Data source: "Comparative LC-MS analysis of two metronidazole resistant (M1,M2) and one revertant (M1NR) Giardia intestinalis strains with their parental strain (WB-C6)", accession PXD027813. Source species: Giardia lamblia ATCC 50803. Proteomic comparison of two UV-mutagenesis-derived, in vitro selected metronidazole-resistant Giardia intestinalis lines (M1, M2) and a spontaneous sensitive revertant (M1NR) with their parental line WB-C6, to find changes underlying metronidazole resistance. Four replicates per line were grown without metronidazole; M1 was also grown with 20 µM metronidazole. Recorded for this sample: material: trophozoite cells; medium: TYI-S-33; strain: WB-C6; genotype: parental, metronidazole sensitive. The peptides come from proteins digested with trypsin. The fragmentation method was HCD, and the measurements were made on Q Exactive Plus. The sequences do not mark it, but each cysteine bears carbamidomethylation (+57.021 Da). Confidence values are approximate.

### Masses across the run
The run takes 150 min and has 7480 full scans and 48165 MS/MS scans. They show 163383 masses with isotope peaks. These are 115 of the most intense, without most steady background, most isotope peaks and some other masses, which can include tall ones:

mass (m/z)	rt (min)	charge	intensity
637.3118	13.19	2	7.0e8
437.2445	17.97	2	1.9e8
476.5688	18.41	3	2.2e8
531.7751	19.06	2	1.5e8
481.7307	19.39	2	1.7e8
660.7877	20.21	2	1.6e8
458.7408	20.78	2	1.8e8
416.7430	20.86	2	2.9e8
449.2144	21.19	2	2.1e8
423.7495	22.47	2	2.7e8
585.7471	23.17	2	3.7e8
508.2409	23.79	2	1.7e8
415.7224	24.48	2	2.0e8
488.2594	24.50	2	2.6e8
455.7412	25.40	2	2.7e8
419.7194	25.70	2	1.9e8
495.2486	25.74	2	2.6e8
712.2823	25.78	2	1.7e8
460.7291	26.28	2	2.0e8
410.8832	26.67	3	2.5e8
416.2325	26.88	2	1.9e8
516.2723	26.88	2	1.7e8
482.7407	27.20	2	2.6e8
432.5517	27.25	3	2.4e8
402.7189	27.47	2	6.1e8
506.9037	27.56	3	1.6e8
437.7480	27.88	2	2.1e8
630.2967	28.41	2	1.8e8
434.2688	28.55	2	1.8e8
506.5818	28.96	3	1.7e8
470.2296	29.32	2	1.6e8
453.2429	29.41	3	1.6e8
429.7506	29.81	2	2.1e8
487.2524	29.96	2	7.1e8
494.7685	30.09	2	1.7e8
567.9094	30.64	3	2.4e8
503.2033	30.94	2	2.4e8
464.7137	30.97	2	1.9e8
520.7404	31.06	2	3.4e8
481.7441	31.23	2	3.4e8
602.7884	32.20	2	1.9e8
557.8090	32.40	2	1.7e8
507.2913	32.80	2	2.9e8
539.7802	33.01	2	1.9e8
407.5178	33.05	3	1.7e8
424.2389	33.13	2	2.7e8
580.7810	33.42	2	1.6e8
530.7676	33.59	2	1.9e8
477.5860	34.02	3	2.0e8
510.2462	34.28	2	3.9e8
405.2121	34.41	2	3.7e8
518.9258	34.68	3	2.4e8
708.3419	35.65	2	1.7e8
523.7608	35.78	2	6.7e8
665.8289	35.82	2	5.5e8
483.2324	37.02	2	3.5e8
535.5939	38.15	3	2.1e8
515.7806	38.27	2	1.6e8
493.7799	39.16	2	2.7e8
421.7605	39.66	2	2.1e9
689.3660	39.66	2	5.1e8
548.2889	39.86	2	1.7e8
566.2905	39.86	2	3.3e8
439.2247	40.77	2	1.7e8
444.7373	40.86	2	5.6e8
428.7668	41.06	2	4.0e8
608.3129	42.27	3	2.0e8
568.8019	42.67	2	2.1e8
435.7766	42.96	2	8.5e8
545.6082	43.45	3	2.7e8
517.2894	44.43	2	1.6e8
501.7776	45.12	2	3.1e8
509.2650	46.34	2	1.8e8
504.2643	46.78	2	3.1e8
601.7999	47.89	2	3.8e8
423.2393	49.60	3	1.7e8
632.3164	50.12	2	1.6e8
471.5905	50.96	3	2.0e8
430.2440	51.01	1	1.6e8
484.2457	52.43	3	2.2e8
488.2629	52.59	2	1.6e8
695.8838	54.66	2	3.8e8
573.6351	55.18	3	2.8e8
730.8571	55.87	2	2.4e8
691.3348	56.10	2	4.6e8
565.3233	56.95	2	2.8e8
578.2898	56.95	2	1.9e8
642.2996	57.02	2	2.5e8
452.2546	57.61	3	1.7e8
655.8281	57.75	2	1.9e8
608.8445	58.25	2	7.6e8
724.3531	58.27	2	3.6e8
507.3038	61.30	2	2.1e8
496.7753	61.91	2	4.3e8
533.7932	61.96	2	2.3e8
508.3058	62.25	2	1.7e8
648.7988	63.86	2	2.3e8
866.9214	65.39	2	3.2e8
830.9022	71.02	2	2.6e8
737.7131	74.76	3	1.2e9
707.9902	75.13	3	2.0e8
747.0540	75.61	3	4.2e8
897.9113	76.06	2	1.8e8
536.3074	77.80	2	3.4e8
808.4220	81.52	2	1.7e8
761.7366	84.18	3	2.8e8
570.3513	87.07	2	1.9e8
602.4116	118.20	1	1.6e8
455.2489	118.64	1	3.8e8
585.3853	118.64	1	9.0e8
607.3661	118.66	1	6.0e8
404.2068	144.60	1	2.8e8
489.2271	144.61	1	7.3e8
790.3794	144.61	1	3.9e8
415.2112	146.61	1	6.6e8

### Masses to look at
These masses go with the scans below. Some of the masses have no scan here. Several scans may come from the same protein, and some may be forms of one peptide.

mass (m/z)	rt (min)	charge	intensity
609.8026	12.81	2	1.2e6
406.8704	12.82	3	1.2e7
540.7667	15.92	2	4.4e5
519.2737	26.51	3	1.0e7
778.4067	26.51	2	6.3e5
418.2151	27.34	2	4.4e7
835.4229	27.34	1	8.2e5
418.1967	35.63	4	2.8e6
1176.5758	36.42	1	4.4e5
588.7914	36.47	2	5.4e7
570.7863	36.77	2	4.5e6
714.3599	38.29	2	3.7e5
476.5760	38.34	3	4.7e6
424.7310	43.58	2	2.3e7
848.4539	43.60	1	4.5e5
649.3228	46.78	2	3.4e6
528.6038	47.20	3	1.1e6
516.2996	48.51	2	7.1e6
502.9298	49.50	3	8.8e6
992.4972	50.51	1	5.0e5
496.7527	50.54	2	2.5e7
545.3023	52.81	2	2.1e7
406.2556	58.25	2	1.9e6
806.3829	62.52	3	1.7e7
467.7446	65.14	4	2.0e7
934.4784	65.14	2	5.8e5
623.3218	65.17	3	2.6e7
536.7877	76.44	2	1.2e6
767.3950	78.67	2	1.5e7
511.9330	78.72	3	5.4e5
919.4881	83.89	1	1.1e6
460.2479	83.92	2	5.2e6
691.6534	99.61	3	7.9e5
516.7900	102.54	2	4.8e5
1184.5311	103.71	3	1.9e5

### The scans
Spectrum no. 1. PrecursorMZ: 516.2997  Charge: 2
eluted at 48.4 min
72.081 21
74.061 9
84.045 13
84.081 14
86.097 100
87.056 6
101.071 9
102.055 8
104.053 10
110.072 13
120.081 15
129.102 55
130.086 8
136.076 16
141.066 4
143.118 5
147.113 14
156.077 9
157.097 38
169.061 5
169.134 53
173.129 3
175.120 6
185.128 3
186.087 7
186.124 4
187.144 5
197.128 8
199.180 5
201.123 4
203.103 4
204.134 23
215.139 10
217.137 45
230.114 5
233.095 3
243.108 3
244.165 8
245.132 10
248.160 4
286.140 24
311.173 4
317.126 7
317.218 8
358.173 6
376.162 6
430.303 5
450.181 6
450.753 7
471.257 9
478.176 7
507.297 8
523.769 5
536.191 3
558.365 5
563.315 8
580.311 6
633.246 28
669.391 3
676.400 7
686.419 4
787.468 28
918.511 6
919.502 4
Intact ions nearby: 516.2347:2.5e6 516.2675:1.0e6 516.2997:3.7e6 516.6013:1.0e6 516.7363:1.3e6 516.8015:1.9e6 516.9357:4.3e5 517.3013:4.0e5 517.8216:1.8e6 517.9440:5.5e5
Candidate: LMTQQLIGK (near certain)
Annotation: 147.113 (y1); 204.134 (y2); 317.218 (y3); 430.303 (y4); 558.365 (y5); 686.419 (y6); 787.468 (y7); 918.511 (y8); 245.132 (b2); 129.102 (y1-H2O); 130.086 (y1-NH3); 186.124 (y2-H2O); 669.391 (y6-NH3); 450.753 (y8-H2O 2+); 217.137 (a2); 507.297 (parent-H2O 2+); 358.173 (internal TQQ); 471.257 (internal TQQL); 74.061 (Imm-T); 84.045 (Imm-Q-NH3); 84.081 (Imm-K-NH3); 86.097 (Imm-L/I); 101.071 (Imm-Q); 104.053 (Imm-M)

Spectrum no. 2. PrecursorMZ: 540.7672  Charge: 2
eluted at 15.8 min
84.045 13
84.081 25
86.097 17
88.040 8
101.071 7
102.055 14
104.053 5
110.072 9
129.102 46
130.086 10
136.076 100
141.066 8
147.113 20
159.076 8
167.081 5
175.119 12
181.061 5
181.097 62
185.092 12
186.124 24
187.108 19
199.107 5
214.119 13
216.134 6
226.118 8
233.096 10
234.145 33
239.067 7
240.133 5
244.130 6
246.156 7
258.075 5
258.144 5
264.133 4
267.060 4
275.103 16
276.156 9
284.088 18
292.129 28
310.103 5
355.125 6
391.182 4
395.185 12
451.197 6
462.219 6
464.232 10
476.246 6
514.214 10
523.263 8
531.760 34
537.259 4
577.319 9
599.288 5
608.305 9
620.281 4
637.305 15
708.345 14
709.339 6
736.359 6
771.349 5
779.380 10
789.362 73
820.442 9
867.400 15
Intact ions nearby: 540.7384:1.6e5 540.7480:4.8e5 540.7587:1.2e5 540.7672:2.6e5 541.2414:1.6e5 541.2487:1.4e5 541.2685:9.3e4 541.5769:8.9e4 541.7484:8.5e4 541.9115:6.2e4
Candidate: EMDKLTESK (very likely)
Annotation: 147.113 (y1); 234.145 (y2); 464.232 (y4); 577.319 (y5); 820.442 (y7); 476.246 (y8 2+); 129.102 (y1-H2O); 130.086 (y1-NH3); 216.134 (y2-H2O); 599.288 (b5-H2O); 102.055 (a1); 233.096 (a2); 531.760 (parent-H2O 2+); 84.045 (Imm-E-H2O); 84.081 (Imm-K-NH3); 86.097 (Imm-L/I); 88.040 (Imm-D); 104.053 (Imm-M)

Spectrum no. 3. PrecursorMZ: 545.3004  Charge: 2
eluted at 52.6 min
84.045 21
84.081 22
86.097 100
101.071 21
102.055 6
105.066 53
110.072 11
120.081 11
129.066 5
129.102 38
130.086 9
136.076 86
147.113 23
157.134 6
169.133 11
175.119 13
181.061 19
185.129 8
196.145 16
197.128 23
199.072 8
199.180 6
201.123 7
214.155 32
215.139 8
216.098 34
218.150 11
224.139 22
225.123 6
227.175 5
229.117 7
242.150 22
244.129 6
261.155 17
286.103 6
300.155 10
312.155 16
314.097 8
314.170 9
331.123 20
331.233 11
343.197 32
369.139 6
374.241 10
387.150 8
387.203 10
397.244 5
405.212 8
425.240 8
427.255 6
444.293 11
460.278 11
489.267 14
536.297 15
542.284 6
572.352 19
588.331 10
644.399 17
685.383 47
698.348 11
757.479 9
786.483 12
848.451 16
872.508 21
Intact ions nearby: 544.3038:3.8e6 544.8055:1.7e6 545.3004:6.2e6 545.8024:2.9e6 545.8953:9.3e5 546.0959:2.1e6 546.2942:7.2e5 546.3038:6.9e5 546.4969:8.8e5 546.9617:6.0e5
Candidate: QLYPVDINK (near certain)
Annotation: 147.113 (y1); 261.155 (y2); 374.241 (y3); 489.267 (y4); 588.331 (y5); 685.383 (y6); 343.197 (y6 2+); 848.451 (y7); 242.150 (b2); 405.212 (b3); 129.102 (y1-H2O); 130.086 (y1-NH3); 244.129 (y2-NH3); 224.139 (b2-H2O); 225.123 (b2-NH3); 387.203 (b3-H2O); 698.348 (b6-H2O); 101.071 (a1); 214.155 (a2); 536.297 (parent-H2O 2+); 169.133 (internal PV-CO); 197.128 (internal PV); 201.123 (internal DI-CO); 229.117 (internal DI); 312.155 (internal PVD); 425.240 (internal PVDI); 84.045 (Imm-Q-NH3); 84.081 (Imm-K-NH3); 86.097 (Imm-L/I); 136.076 (Imm-Y)

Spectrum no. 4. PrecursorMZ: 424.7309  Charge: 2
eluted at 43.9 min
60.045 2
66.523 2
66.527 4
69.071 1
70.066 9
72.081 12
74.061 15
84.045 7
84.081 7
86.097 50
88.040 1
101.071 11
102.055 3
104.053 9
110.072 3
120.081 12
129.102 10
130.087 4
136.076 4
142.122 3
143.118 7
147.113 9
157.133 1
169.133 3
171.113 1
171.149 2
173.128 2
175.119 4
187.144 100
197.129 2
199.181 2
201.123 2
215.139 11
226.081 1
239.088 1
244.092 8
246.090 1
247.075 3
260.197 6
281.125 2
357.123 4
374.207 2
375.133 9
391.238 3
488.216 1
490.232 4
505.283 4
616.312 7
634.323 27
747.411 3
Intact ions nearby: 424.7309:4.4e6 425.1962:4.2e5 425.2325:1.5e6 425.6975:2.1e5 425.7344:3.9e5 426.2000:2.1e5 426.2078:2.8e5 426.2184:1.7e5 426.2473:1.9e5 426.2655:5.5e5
Candidate: TIENMLK (near certain)
Annotation: 147.113 (y1); 260.197 (y2); 391.238 (y3); 505.283 (y4); 634.323 (y5); 747.411 (y6); 374.207 (y6 2+); 215.139 (b2); 129.102 (y1-H2O); 130.087 (y1-NH3); 616.312 (y5-H2O); 197.129 (b2-H2O); 74.061 (a1); 187.144 (a2); 226.081 (internal EN-H2O); 244.092 (internal EN); 246.090 (internal NM); 357.123 (internal ENM-H2O); 375.133 (internal ENM); 488.216 (internal IENM); 84.045 (Imm-E-H2O); 84.081 (Imm-K-NH3); 86.097 (Imm-L/I); 102.055 (Imm-E); 104.053 (Imm-M)

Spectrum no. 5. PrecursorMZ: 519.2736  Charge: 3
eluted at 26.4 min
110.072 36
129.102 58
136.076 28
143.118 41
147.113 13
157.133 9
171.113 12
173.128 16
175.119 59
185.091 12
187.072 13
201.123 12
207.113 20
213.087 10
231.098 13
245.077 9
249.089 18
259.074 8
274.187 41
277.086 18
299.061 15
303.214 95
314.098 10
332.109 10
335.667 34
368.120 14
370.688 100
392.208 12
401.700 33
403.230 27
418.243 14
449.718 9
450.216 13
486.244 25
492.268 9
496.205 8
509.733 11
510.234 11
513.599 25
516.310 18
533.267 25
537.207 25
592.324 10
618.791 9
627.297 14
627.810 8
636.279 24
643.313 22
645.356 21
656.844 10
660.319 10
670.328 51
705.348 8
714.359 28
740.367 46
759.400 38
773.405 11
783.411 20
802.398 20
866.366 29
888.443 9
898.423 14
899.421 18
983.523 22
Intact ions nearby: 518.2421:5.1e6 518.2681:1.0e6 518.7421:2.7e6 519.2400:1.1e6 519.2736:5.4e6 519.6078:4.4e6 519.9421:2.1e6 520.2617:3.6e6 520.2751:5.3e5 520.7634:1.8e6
Candidate: KDESISLLHDDKR (near certain)
Annotation: 175.119 (y1); 303.214 (y2); 418.243 (y3); 533.267 (y4); 670.328 (y5); 335.667 (y5 2+); 783.411 (y6); 392.208 (y6 2+); 983.523 (y8); 492.268 (y8 2+); 592.324 (y10 2+); 656.844 (y11 2+); 714.359 (y12 2+); 660.319 (b6); 773.405 (b7); 627.297 (b11 2+); 705.348 (y12-H2O 2+); 618.791 (b11-NH3 2+); 513.599 (parent-NH3 3+); 314.098 (internal DES-H2O); 332.109 (internal DES); 368.120 (internal HDD); 110.072 (Imm-H)

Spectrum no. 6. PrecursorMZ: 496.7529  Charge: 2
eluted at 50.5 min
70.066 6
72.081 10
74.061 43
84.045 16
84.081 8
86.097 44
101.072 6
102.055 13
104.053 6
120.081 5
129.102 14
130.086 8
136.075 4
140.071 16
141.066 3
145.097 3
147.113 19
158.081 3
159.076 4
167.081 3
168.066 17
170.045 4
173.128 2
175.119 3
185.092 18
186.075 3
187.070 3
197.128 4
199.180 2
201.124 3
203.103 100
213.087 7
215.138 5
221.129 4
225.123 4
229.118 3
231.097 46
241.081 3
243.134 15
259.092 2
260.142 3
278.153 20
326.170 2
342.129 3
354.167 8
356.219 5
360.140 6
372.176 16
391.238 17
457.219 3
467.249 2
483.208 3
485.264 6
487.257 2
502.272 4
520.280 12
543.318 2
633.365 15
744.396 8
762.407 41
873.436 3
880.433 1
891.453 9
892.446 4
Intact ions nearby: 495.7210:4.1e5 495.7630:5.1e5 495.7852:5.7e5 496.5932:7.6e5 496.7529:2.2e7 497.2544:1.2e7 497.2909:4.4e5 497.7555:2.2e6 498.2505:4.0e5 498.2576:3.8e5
Candidate: TEELELMK (near certain)
Annotation: 147.113 (y1); 278.153 (y2); 391.238 (y3); 520.280 (y4); 633.365 (y5); 762.407 (y6); 891.453 (y7); 231.097 (b2); 360.140 (b3); 129.102 (y1-H2O); 130.086 (y1-NH3); 260.142 (y2-H2O); 502.272 (y4-H2O); 744.396 (y6-H2O); 873.436 (y7-H2O); 213.087 (b2-H2O); 342.129 (b3-H2O); 74.061 (a1); 203.103 (a2); 215.138 (internal EL-CO); 225.123 (internal EL-H2O); 241.081 (internal EE-H2O); 243.134 (internal EL); 259.092 (internal EE); 354.167 (internal EEL-H2O); 356.219 (internal LEL); 372.176 (internal EEL); 485.264 (internal ELEL); 487.257 (internal LELM); 84.045 (Imm-E-H2O); 84.081 (Imm-K-NH3); 86.097 (Imm-L/I); 102.055 (Imm-E); 104.053 (Imm-M)

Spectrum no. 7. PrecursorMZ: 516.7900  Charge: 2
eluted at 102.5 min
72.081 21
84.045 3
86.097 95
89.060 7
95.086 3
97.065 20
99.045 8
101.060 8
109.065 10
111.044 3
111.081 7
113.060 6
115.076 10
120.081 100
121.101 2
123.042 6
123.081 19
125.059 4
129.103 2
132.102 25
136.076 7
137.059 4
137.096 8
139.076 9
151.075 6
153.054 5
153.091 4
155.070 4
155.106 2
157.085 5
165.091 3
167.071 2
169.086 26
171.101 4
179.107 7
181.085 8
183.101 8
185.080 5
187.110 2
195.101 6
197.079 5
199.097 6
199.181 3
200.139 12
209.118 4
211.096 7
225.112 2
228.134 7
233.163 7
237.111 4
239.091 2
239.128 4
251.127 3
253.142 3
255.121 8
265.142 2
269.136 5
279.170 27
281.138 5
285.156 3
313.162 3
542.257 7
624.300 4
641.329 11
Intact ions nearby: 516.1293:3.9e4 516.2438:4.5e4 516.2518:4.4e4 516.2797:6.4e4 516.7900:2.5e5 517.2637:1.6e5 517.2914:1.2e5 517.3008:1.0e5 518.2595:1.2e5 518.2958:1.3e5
Candidate: NLEGQVLFL (near certain)
Annotation: 132.102 (y1); 279.170 (y2); 228.134 (b2); 542.257 (b5); 641.329 (b6); 624.300 (b6-NH3); 200.139 (a2); 285.156 (internal GQV); 72.081 (Imm-V); 84.045 (Imm-E-H2O); 86.097 (Imm-L/I); 120.081 (Imm-F)

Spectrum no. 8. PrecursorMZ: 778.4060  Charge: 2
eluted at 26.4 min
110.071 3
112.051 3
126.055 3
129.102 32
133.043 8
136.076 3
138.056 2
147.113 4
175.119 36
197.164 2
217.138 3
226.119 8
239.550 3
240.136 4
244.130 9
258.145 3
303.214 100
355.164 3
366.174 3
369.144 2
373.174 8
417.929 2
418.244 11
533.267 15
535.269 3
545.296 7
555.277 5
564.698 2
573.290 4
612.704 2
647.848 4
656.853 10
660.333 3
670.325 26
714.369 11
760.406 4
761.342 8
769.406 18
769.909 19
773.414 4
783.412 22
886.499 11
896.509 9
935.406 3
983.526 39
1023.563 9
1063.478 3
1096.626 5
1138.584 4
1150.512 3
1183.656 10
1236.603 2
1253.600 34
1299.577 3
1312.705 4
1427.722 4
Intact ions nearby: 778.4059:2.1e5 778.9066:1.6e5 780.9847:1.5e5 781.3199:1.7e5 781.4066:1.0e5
Same neutral mass as scan 5, in a different charge state and at about the same time. The peaks in common include scan 5's y2, y3, y4, y5, y6, y8, y11 2+ and y12 2+.
Candidate: KDESISLLHDDKR (near certain)
Annotation: 175.119 (y1); 303.214 (y2); 418.244 (y3); 533.267 (y4); 670.325 (y5); 783.412 (y6); 896.509 (y7); 983.526 (y8); 1096.626 (y9); 1183.656 (y10); 1312.705 (y11); 656.853 (y11 2+); 1427.722 (y12); 714.369 (y12 2+); 244.130 (b2); 373.174 (b3); 573.290 (b5); 660.333 (b6); 773.414 (b7); 886.499 (b8); 1023.563 (b9); 1138.584 (b10); 1253.600 (b11); 647.848 (y11-H2O 2+); 226.119 (b2-H2O); 355.164 (b3-H2O); 555.277 (b5-H2O); 1236.603 (b11-NH3); 545.296 (a5); 769.406 (parent-H2O 2+); 769.909 (parent-NH3 2+); 110.071 (Imm-H)

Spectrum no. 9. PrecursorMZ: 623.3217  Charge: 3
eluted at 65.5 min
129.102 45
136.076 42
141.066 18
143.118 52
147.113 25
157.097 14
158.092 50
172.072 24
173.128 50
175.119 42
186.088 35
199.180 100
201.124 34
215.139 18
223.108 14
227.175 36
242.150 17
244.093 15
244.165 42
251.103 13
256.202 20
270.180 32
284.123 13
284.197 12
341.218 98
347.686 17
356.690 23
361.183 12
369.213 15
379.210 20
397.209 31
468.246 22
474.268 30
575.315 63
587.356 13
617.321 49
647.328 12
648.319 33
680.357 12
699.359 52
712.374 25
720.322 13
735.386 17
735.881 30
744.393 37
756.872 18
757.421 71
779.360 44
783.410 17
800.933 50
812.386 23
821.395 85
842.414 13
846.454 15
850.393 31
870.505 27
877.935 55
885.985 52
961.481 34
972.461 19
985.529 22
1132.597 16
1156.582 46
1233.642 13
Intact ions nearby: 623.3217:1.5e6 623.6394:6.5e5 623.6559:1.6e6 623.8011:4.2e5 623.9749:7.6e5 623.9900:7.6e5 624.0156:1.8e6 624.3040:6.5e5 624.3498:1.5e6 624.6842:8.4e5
Candidate: LLEDTRDELAHTLGER (near certain)
Annotation: 175.119 (y1); 361.183 (y3); 474.268 (y4); 575.315 (y5); 712.374 (y6); 356.690 (y6 2+); 783.410 (y7); 699.359 (y12 2+); 756.872 (y13 2+); 821.395 (y14 2+); 877.935 (y15 2+); 227.175 (b2); 972.461 (b8); 1156.582 (b10); 647.328 (b11 2+); 158.092 (y1-NH3); 347.686 (y6-H2O 2+); 812.386 (y14-H2O 2+); 199.180 (a2); 617.321 (parent-H2O 3+)

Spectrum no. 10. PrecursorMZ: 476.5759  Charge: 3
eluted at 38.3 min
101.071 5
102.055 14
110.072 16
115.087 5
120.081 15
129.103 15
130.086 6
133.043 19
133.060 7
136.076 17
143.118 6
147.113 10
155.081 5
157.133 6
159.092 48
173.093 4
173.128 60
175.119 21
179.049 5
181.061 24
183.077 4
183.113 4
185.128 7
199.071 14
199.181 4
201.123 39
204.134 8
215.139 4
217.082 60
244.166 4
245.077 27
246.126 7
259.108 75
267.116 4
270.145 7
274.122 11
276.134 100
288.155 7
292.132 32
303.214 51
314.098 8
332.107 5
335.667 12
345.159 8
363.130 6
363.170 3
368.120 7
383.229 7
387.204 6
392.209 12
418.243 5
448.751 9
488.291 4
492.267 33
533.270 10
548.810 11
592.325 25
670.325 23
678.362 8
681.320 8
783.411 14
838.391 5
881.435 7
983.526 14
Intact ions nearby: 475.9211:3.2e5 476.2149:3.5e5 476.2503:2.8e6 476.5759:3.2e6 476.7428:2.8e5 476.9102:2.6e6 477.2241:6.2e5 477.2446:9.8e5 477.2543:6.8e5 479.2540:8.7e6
Against scan 8, the neutral mass is about 128.09 Da lighter. Shared peaks include that scan's y1, y2, y3, y4, y5, y6 and y8. Shifted by that mass: scan 8's b3 to 245.077 (b2 here).
Candidate: DESISLLHDDKR (near certain)
Annotation: 175.119 (y1); 303.214 (y2); 418.243 (y3); 533.270 (y4); 670.325 (y5); 335.667 (y5 2+); 783.411 (y6); 392.209 (y6 2+); 448.751 (y7 2+); 983.526 (y8); 492.267 (y8 2+); 548.810 (y9 2+); 592.325 (y10 2+); 245.077 (b2); 332.107 (b3); 314.098 (b3-H2O); 217.082 (a2); 270.145 (internal SIS-H2O); 288.155 (internal SIS); 368.120 (internal HDD); 102.055 (Imm-E); 110.072 (Imm-H)

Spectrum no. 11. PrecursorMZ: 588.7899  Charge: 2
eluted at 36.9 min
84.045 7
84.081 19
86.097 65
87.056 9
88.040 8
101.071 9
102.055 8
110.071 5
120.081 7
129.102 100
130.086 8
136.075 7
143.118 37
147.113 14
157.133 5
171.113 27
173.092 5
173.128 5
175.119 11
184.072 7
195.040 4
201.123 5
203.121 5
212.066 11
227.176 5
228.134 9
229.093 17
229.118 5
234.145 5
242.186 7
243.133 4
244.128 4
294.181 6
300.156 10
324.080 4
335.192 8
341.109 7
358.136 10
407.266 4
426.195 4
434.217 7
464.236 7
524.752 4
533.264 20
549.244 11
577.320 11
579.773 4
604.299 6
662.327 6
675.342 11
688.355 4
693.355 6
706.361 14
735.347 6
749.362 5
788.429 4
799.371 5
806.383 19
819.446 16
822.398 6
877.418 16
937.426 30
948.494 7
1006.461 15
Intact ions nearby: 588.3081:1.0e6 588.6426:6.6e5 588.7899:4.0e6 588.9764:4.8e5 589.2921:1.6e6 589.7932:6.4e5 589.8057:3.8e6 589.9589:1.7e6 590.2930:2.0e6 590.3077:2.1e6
Candidate: NNELEIETSK (near certain)
Annotation: 147.113 (y1); 234.145 (y2); 335.192 (y3); 464.236 (y4); 577.320 (y5); 706.361 (y6); 819.446 (y7); 948.494 (y8); 229.093 (b2); 358.136 (b3); 129.102 (y1-H2O); 130.086 (y1-NH3); 688.355 (y6-H2O); 212.066 (b2-NH3); 341.109 (b3-NH3); 87.056 (a1); 84.045 (Imm-E-H2O); 84.081 (Imm-K-NH3); 86.097 (Imm-L/I); 102.055 (Imm-E)

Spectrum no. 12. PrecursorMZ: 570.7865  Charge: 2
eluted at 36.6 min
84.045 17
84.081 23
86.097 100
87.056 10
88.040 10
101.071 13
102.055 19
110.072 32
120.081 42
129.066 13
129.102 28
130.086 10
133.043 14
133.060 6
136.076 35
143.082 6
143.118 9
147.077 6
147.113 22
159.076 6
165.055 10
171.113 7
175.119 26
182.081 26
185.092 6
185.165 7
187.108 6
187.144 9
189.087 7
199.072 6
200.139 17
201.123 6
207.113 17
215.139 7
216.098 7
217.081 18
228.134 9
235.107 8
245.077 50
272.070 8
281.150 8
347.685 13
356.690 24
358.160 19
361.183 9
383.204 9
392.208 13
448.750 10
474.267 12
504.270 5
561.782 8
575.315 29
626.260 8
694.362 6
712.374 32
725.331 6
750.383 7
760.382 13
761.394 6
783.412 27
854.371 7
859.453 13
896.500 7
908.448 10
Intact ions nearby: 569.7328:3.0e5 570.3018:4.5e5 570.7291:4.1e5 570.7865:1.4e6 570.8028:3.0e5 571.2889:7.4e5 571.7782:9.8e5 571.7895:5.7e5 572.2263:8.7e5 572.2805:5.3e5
Compared with scan 9, the neutral mass is about 727.38 Da lighter. Shared peaks include that scan's y1, y3, y4, y5, y6, y6 2+ and y7. Shifted by that mass: scan 9's b8 to 245.077 (b2 here).
Candidate: DELAHTLGER (near certain)
Annotation: 175.119 (y1); 361.183 (y3); 474.267 (y4); 575.315 (y5); 712.374 (y6); 356.690 (y6 2+); 783.412 (y7); 392.208 (y7 2+); 896.500 (y8); 448.750 (y8 2+); 245.077 (b2); 358.160 (b3); 694.362 (y6-H2O); 347.685 (y6-H2O 2+); 383.204 (y7-H2O 2+); 504.270 (y9-H2O 2+); 88.040 (a1); 217.081 (a2); 561.782 (parent-H2O 2+); 143.118 (internal LG-CO); 171.113 (internal LG); 187.144 (internal TL-CO); 215.139 (internal TL); 84.045 (Imm-E-H2O); 86.097 (Imm-L/I); 102.055 (Imm-E); 110.072 (Imm-H)

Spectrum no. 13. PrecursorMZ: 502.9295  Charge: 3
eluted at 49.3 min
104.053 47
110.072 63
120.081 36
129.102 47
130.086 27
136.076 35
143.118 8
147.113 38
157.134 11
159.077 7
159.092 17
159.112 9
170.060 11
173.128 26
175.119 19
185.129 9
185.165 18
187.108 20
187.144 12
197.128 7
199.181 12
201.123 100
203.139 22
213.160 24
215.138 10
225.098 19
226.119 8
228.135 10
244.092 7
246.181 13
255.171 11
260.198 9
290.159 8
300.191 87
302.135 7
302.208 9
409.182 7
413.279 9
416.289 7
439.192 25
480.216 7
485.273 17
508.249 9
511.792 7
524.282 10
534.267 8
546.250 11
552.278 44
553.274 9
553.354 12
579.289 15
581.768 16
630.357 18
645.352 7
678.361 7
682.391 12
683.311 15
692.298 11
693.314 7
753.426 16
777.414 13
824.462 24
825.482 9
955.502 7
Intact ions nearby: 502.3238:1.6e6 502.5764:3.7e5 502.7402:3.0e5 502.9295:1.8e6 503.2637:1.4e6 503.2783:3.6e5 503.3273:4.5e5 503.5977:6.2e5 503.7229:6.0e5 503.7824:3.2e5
Candidate: HSVDIMAAEHAVVK (near certain)
Annotation: 147.113 (y1); 246.181 (y2); 173.128 (y3 2+); 416.289 (y4); 682.391 (y6); 753.426 (y7); 824.462 (y8); 955.502 (y9); 225.098 (b2); 439.192 (b4); 552.278 (b5); 683.311 (b6); 546.250 (b10 2+); 581.768 (b11 2+); 129.102 (y1-H2O); 130.086 (y1-NH3); 534.267 (b5-H2O); 524.282 (a5); 302.135 (internal SVD); 409.182 (internal AAEH); 104.053 (Imm-M); 110.072 (Imm-H)

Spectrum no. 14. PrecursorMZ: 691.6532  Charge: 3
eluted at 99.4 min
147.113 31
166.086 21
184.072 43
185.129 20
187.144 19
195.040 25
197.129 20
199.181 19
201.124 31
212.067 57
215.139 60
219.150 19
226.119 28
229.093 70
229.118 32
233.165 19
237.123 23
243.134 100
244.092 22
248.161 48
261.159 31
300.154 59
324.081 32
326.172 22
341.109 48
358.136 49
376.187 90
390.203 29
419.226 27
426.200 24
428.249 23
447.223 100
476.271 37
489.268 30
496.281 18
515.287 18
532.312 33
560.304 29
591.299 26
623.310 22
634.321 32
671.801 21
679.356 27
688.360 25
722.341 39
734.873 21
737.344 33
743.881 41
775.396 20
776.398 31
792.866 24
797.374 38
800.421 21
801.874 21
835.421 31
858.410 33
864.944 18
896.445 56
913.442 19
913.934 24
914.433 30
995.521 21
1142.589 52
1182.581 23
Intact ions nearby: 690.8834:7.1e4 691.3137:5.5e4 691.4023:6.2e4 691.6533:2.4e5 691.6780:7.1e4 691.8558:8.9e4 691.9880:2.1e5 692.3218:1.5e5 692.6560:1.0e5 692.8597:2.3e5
Compared with scan 11, the neutral mass is about 896.37 Da heavier. Recurring here: that scan's b2, b3 and y1.
Candidate: NNELEIETS(+79.97)KLMDEVTK (toss-up) or NNELEIET(+79.97)SKLMDEVTK (long shot)
Annotation (best match): 147.113 (y1); 248.161 (y2); 476.271 (y4); 591.299 (y5); 722.341 (y6); 835.421 (y7); 737.344 (y12 2+); 801.874 (y13 2+); 858.410 (y14 2+); 229.093 (b2); 358.136 (b3); 671.801 (y11-H2O 2+); 688.360 (y12-H3PO4 2+); 792.866 (y13-H2O 2+); 913.934 (y15-H2O 2+); 212.067 (b2-NH3); 341.109 (b3-NH3); 914.433 (y15-H2O 2+ isotope)

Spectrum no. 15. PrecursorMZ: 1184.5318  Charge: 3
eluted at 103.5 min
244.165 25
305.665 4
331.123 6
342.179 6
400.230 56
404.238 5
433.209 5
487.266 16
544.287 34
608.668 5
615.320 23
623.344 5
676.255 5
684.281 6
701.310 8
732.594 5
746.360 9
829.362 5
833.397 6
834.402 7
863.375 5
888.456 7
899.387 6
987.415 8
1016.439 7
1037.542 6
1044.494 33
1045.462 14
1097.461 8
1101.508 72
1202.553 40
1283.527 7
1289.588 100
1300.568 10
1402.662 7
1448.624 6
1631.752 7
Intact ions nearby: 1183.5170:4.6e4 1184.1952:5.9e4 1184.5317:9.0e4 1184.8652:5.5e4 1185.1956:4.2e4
Candidate: DAGSPNSNSNAVDAFINNMNNISTGPNSMAGSPQR with an M+2 precursor (very likely)
Annotation: 400.230 (y3); 487.266 (y4); 544.287 (y5); 615.320 (y6); 746.360 (y7); 833.397 (y8); 1044.494 (y10); 1101.508 (y11); 1202.553 (y12); 1289.588 (y13); 1402.662 (y14); 331.123 (b4); 1097.461 (b12-NH3); 1283.527 (b14-NH3); 342.179 (internal INN); 433.209 (internal VDAF); 834.402 (y8 isotope)

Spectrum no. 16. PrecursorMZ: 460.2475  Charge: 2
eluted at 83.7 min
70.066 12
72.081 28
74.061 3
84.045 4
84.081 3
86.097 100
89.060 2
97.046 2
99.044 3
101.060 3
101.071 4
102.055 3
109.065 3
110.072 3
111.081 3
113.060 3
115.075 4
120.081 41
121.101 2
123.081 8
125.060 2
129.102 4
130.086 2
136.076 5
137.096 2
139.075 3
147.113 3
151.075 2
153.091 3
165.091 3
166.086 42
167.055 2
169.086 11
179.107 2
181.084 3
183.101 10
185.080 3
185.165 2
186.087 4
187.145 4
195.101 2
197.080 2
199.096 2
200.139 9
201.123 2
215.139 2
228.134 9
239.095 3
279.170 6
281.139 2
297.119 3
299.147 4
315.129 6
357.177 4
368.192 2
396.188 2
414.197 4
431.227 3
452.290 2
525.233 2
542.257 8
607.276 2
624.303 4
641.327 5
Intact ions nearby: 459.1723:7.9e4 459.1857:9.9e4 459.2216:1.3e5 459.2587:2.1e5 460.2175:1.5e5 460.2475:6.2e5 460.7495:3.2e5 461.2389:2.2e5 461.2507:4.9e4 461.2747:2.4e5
Against scan 7, the neutral mass is about 113.08 Da lighter. Recurring here: scan 7's b2, b5 and b6. Moved by the same mass: that scan's y2 to 166.086 (y1 here).
Candidate: NLEGQVLF (near certain)
Annotation: 166.086 (y1); 279.170 (y2); 228.134 (b2); 357.177 (b3); 414.197 (b4); 542.257 (b5); 641.327 (b6); 396.188 (b4-H2O); 525.233 (b5-NH3); 624.303 (b6-NH3); 200.139 (a2); 186.087 (internal GQ); 297.119 (internal EGQ-H2O); 315.129 (internal EGQ); 72.081 (Imm-V); 84.045 (Imm-E-H2O); 86.097 (Imm-L/I); 101.071 (Imm-Q); 102.055 (Imm-E); 120.081 (Imm-F)

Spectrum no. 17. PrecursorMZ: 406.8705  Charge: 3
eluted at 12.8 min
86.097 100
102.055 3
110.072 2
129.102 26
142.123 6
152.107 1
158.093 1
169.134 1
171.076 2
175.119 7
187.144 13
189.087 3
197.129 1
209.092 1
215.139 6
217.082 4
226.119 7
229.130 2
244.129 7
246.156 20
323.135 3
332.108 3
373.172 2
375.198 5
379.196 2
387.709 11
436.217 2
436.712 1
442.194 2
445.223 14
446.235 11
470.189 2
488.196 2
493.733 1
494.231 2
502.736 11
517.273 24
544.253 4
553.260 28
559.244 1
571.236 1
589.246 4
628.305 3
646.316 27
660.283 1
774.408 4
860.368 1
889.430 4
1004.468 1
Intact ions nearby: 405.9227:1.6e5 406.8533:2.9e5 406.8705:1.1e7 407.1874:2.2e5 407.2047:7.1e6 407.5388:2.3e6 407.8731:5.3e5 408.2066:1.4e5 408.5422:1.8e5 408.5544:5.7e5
Candidate: ITDDKEAAEAR (near certain)
Annotation: 175.119 (y1); 246.156 (y2); 375.198 (y3); 446.235 (y4); 517.273 (y5); 646.316 (y6); 774.408 (y7); 387.709 (y7 2+); 889.430 (y8); 445.223 (y8 2+); 1004.468 (y9); 502.736 (y9 2+); 553.260 (y10 2+); 215.139 (b2); 158.093 (y1-NH3); 229.130 (y2-NH3); 628.305 (y6-H2O); 379.196 (y7-NH3 2+); 436.217 (y8-H2O 2+); 436.712 (y8-NH3 2+); 493.733 (y9-H2O 2+); 544.253 (y10-H2O 2+); 197.129 (b2-H2O); 187.144 (a2); 189.087 (internal TD-CO); 217.082 (internal TD); 244.129 (internal DK); 332.108 (internal TDD); 373.172 (internal DKE); 488.196 (internal DDKE); 86.097 (Imm-L/I); 102.055 (Imm-E)

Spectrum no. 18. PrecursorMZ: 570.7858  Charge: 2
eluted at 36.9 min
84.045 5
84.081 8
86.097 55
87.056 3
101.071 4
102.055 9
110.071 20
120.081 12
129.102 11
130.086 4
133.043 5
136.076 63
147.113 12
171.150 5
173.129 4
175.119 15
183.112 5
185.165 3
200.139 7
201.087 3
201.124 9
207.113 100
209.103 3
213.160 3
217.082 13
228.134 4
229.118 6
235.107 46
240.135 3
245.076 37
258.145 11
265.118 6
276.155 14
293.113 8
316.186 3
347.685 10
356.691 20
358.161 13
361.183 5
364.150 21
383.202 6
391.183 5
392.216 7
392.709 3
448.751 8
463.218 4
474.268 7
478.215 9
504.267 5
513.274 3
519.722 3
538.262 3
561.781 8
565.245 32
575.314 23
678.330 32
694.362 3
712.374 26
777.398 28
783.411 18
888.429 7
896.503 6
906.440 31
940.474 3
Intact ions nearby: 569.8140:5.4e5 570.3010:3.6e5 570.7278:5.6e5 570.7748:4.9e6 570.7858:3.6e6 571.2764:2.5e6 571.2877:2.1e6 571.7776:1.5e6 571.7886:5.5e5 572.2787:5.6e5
The same precursor as scan 12 and at about the same time. Shared peaks include scan 12's y3, y4, y5, y6, y6 2+, y7, y8 and y8 2+.
Candidate: DELAHTLGER (near certain)
Annotation: 175.119 (y1); 361.183 (y3); 474.268 (y4); 575.314 (y5); 712.374 (y6); 356.691 (y6 2+); 783.411 (y7); 896.503 (y8); 448.751 (y8 2+); 513.274 (y9 2+); 245.076 (b2); 358.161 (b3); 694.362 (y6-H2O); 347.685 (y6-H2O 2+); 383.202 (y7-H2O 2+); 504.267 (y9-H2O 2+); 217.082 (a2); 561.781 (parent-H2O 2+); 84.045 (Imm-E-H2O); 86.097 (Imm-L/I); 102.055 (Imm-E); 110.071 (Imm-H)

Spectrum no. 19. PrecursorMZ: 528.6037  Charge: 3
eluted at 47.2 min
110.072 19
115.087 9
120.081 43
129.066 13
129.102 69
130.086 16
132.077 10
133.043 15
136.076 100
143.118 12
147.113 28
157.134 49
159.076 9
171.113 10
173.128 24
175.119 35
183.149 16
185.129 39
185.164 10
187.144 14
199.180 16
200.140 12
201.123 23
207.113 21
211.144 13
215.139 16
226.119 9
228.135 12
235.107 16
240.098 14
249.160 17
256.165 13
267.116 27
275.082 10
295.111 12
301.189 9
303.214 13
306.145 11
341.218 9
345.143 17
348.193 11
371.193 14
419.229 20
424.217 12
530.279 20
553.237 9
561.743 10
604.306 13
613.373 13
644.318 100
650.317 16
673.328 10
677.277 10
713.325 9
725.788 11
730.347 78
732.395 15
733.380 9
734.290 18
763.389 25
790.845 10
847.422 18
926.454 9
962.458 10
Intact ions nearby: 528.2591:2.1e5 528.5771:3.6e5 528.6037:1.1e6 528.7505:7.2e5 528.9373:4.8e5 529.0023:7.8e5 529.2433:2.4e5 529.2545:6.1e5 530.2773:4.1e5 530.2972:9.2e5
Candidate: MRLENPLGGSGGNGPK (near certain)
Annotation: 147.113 (y1); 301.189 (y3); 673.328 (y8); 730.347 (y9); 201.123 (b3 2+); 530.279 (b4); 644.318 (b5); 371.193 (b6 2+); 129.102 (y1-H2O); 130.086 (y1-NH3); 713.325 (y9-NH3); 228.135 (internal LGG)

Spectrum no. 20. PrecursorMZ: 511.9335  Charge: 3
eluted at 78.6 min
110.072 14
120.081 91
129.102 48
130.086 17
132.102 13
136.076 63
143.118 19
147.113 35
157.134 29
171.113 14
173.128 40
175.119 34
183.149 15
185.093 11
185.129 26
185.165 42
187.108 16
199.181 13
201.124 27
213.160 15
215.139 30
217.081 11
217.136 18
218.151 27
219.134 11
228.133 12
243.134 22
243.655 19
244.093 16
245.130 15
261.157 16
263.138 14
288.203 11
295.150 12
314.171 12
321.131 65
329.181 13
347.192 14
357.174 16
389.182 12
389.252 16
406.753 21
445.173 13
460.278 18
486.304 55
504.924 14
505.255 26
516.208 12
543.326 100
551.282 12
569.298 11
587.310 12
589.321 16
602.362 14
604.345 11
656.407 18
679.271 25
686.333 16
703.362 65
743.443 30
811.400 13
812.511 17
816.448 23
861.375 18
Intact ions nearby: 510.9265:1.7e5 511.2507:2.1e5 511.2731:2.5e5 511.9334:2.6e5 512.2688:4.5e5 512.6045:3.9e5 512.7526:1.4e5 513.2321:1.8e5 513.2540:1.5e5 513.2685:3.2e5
Candidate: LEATTAMINELEAK (near certain)
Annotation: 147.113 (y1); 218.151 (y2); 347.192 (y3); 460.278 (y4); 589.321 (y5); 703.362 (y6); 816.448 (y7); 243.134 (b2); 314.171 (b3); 587.310 (b6); 129.102 (y1-H2O); 130.086 (y1-NH3); 201.124 (y2-NH3); 329.181 (y3-H2O); 686.333 (y6-NH3); 551.282 (y10-H2O 2+); 569.298 (b6-H2O); 215.139 (a2); 357.174 (internal INE)

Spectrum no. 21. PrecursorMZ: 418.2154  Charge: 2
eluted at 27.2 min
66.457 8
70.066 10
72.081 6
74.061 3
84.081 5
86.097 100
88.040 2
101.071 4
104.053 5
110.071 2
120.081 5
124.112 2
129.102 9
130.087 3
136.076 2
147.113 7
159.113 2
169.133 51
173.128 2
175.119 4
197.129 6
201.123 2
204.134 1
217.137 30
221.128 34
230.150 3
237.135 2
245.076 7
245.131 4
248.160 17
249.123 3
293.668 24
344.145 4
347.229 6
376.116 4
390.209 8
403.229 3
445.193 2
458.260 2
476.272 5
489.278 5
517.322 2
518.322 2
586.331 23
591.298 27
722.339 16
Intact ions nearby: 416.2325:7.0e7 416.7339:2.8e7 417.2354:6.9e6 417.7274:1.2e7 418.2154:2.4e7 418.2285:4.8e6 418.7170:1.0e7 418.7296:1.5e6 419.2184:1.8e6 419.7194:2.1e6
Candidate: LMDEVTK (near certain)
Annotation: 147.113 (y1); 248.160 (y2); 347.229 (y3); 476.272 (y4); 591.298 (y5); 722.339 (y6); 245.131 (b2); 129.102 (y1-H2O); 130.087 (y1-NH3); 230.150 (y2-H2O); 458.260 (y4-H2O); 217.137 (a2); 173.128 (internal VT-CO); 201.123 (internal VT); 245.076 (internal DE); 344.145 (internal DEV); 376.116 (internal MDE); 445.193 (internal DEVT); 72.081 (Imm-V); 74.061 (Imm-T); 84.081 (Imm-K-NH3); 86.097 (Imm-L/I); 88.040 (Imm-D); 104.053 (Imm-M)

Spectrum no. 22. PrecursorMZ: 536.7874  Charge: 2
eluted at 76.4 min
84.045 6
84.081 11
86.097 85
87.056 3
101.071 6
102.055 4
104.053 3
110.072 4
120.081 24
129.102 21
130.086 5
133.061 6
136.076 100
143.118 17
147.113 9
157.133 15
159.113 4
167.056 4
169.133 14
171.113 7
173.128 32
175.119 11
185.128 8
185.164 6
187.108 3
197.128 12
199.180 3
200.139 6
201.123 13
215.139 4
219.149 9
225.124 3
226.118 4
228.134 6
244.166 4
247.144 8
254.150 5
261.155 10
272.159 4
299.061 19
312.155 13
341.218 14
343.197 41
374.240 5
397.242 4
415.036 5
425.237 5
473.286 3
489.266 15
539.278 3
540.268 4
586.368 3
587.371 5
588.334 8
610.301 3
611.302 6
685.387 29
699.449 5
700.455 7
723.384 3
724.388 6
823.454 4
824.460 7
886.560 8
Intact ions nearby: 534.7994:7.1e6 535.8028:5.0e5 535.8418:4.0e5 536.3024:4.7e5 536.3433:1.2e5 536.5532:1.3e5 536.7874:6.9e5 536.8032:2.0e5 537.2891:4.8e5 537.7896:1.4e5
Compared with scan 3, the neutral mass is about 17.03 Da lighter. Shared peaks include that scan's y1, y2, y3, y4, y5, y6 and y6 2+. Shifted by that mass: scan 3's b2 to 225.124.
Candidate: (-17.03)-QLYPVDINK (near certain)
Annotation: 147.113 (y1); 261.155 (y2); 374.240 (y3); 489.266 (y4); 588.334 (y5); 685.387 (y6); 343.197 (y6 2+); 225.124 (b2); 129.102 (y1-H2O); 130.086 (y1-NH3); 84.045 (a1); 197.128 (a2); 200.139 (internal IN-CO); 228.134 (internal IN); 312.155 (internal PVD); 425.237 (internal PVDI); 84.081 (Imm-K-NH3); 86.097 (Imm-L/I); 87.056 (Imm-N); 101.071 (Imm-Q); 136.076 (Imm-Y)

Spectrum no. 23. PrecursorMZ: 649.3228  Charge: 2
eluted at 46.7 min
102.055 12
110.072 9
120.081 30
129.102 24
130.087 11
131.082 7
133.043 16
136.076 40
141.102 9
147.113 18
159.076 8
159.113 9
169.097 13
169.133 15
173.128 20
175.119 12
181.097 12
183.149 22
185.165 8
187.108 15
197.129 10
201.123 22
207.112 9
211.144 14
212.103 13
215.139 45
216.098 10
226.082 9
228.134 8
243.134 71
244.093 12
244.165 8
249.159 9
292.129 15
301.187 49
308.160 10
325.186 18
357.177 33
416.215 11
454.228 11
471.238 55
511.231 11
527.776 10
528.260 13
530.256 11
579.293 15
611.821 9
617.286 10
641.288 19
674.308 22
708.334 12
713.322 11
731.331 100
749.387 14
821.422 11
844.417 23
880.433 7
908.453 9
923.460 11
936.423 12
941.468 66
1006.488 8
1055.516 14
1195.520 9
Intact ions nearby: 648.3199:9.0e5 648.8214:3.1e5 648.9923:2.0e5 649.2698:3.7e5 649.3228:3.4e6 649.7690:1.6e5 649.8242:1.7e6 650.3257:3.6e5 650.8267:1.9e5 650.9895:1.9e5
Candidate: LENPLGGSGGN(+0.98)GPK (near certain)
Annotation: 147.113 (y1); 244.165 (y2); 301.187 (y3); 416.215 (y4); 530.256 (y6); 617.286 (y7); 674.308 (y8); 731.331 (y9); 844.417 (y10); 941.468 (y11); 471.238 (y11 2+); 1055.516 (y12); 528.260 (y12 2+); 243.134 (b2); 357.177 (b3); 454.228 (b4); 129.102 (y1-H2O); 130.087 (y1-NH3); 713.322 (y9-H2O); 923.460 (y11-H2O); 215.139 (a2); 183.149 (internal PL-CO); 211.144 (internal PL); 212.103 (internal NP); 216.098 (internal EN-CO); 226.082 (internal EN-H2O); 228.134 (internal LGG); 244.093 (internal EN); 325.186 (internal NPL); 102.055 (Imm-E)

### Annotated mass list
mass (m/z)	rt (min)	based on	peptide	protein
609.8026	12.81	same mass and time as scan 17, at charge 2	ITDDKEAAEAR	Ankyrin repeat protein 1 (A8B5K6)
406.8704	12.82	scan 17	ITDDKEAAEAR	Ankyrin repeat protein 1 (A8B5K6)
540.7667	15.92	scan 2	EMDKLTESK	Ankyrin repeat protein 1 (A8B5K6)
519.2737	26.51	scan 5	KDESISLLHDDKR	Ankyrin repeat protein 1 (A8B5K6)
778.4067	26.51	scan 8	KDESISLLHDDKR	Ankyrin repeat protein 1 (A8B5K6)
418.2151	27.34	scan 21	LMDEVTK	Ankyrin repeat protein 1 (A8B5K6)
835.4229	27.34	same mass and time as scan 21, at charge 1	LMDEVTK	Ankyrin repeat protein 1 (A8B5K6)
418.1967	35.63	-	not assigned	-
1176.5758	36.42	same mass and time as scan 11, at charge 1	NNELEIETSK	Ankyrin repeat protein 1 (A8B5K6)
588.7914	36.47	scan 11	NNELEIETSK	Ankyrin repeat protein 1 (A8B5K6)
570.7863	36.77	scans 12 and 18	DELAHTLGER	Ankyrin repeat protein 1 (A8B5K6)
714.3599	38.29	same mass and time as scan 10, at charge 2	DESISLLHDDKR	Ankyrin repeat protein 1 (A8B5K6)
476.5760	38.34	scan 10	DESISLLHDDKR	Ankyrin repeat protein 1 (A8B5K6)
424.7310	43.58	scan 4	TIENMLK	Ankyrin repeat protein 1 (A8B5K6)
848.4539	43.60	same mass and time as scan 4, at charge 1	TIENMLK	Ankyrin repeat protein 1 (A8B5K6)
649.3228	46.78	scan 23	LENPLGGSGGN(+0.98)GPK	Ankyrin repeat protein 1 (A8B5K6)
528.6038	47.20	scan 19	MRLENPLGGSGGNGPK	Ankyrin repeat protein 1 (A8B5K6)
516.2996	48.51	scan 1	LMTQQLIGK	Ankyrin repeat protein 1 (A8B5K6)
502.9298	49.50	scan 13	HSVDIMAAEHAVVK	Ankyrin repeat protein 1 (A8B5K6)
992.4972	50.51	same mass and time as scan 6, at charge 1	TEELELMK	Ankyrin repeat protein 1 (A8B5K6)
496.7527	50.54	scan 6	TEELELMK	Ankyrin repeat protein 1 (A8B5K6)
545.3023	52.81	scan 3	QLYPVDINK	Ankyrin repeat protein 1 (A8B5K6)
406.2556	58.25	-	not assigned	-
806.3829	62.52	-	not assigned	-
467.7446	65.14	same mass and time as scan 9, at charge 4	LLEDTRDELAHTLGER	Ankyrin repeat protein 1 (A8B5K6)
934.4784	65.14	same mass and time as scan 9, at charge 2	LLEDTRDELAHTLGER	Ankyrin repeat protein 1 (A8B5K6)
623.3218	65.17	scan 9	LLEDTRDELAHTLGER	Ankyrin repeat protein 1 (A8B5K6)
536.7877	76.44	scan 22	(-17.03)-QLYPVDINK	Ankyrin repeat protein 1 (A8B5K6)
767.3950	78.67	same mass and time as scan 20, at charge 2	LEATTAMINELEAK	Ankyrin repeat protein 1 (A8B5K6)
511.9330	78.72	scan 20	LEATTAMINELEAK	Ankyrin repeat protein 1 (A8B5K6)
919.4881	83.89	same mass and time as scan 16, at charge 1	NLEGQVLF	Ankyrin repeat protein 1 (A8B5K6)
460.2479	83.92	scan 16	NLEGQVLF	Ankyrin repeat protein 1 (A8B5K6)
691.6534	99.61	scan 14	NNELEIETS(+79.97)KLMDEVTK (site uncertain)	Ankyrin repeat protein 1 (A8B5K6)
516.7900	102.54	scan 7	NLEGQVLFL	Ankyrin repeat protein 1 (A8B5K6)
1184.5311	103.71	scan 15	DAGSPNSNSNAVDAFINNMNNISTGPNSMAGSPQR with an M+2 precursor	Ankyrin repeat protein 1 (A8B5K6)

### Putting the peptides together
- Scans 1, 2, 3, 4, 5, 6, 7, 8, 9, 10, 11, 12, 13, 14, 15, 16, 17, 18, 19, 20, 21, 22 and 23: 20 peptides of Ankyrin repeat protein 1 (GL50803_0014859, A8B5K6). These scans cover residues 377-383, 393-414, 416-424, 452-482, 485-493, 500-515, 525-535, 539-560 and 578-637 of its 925 residues.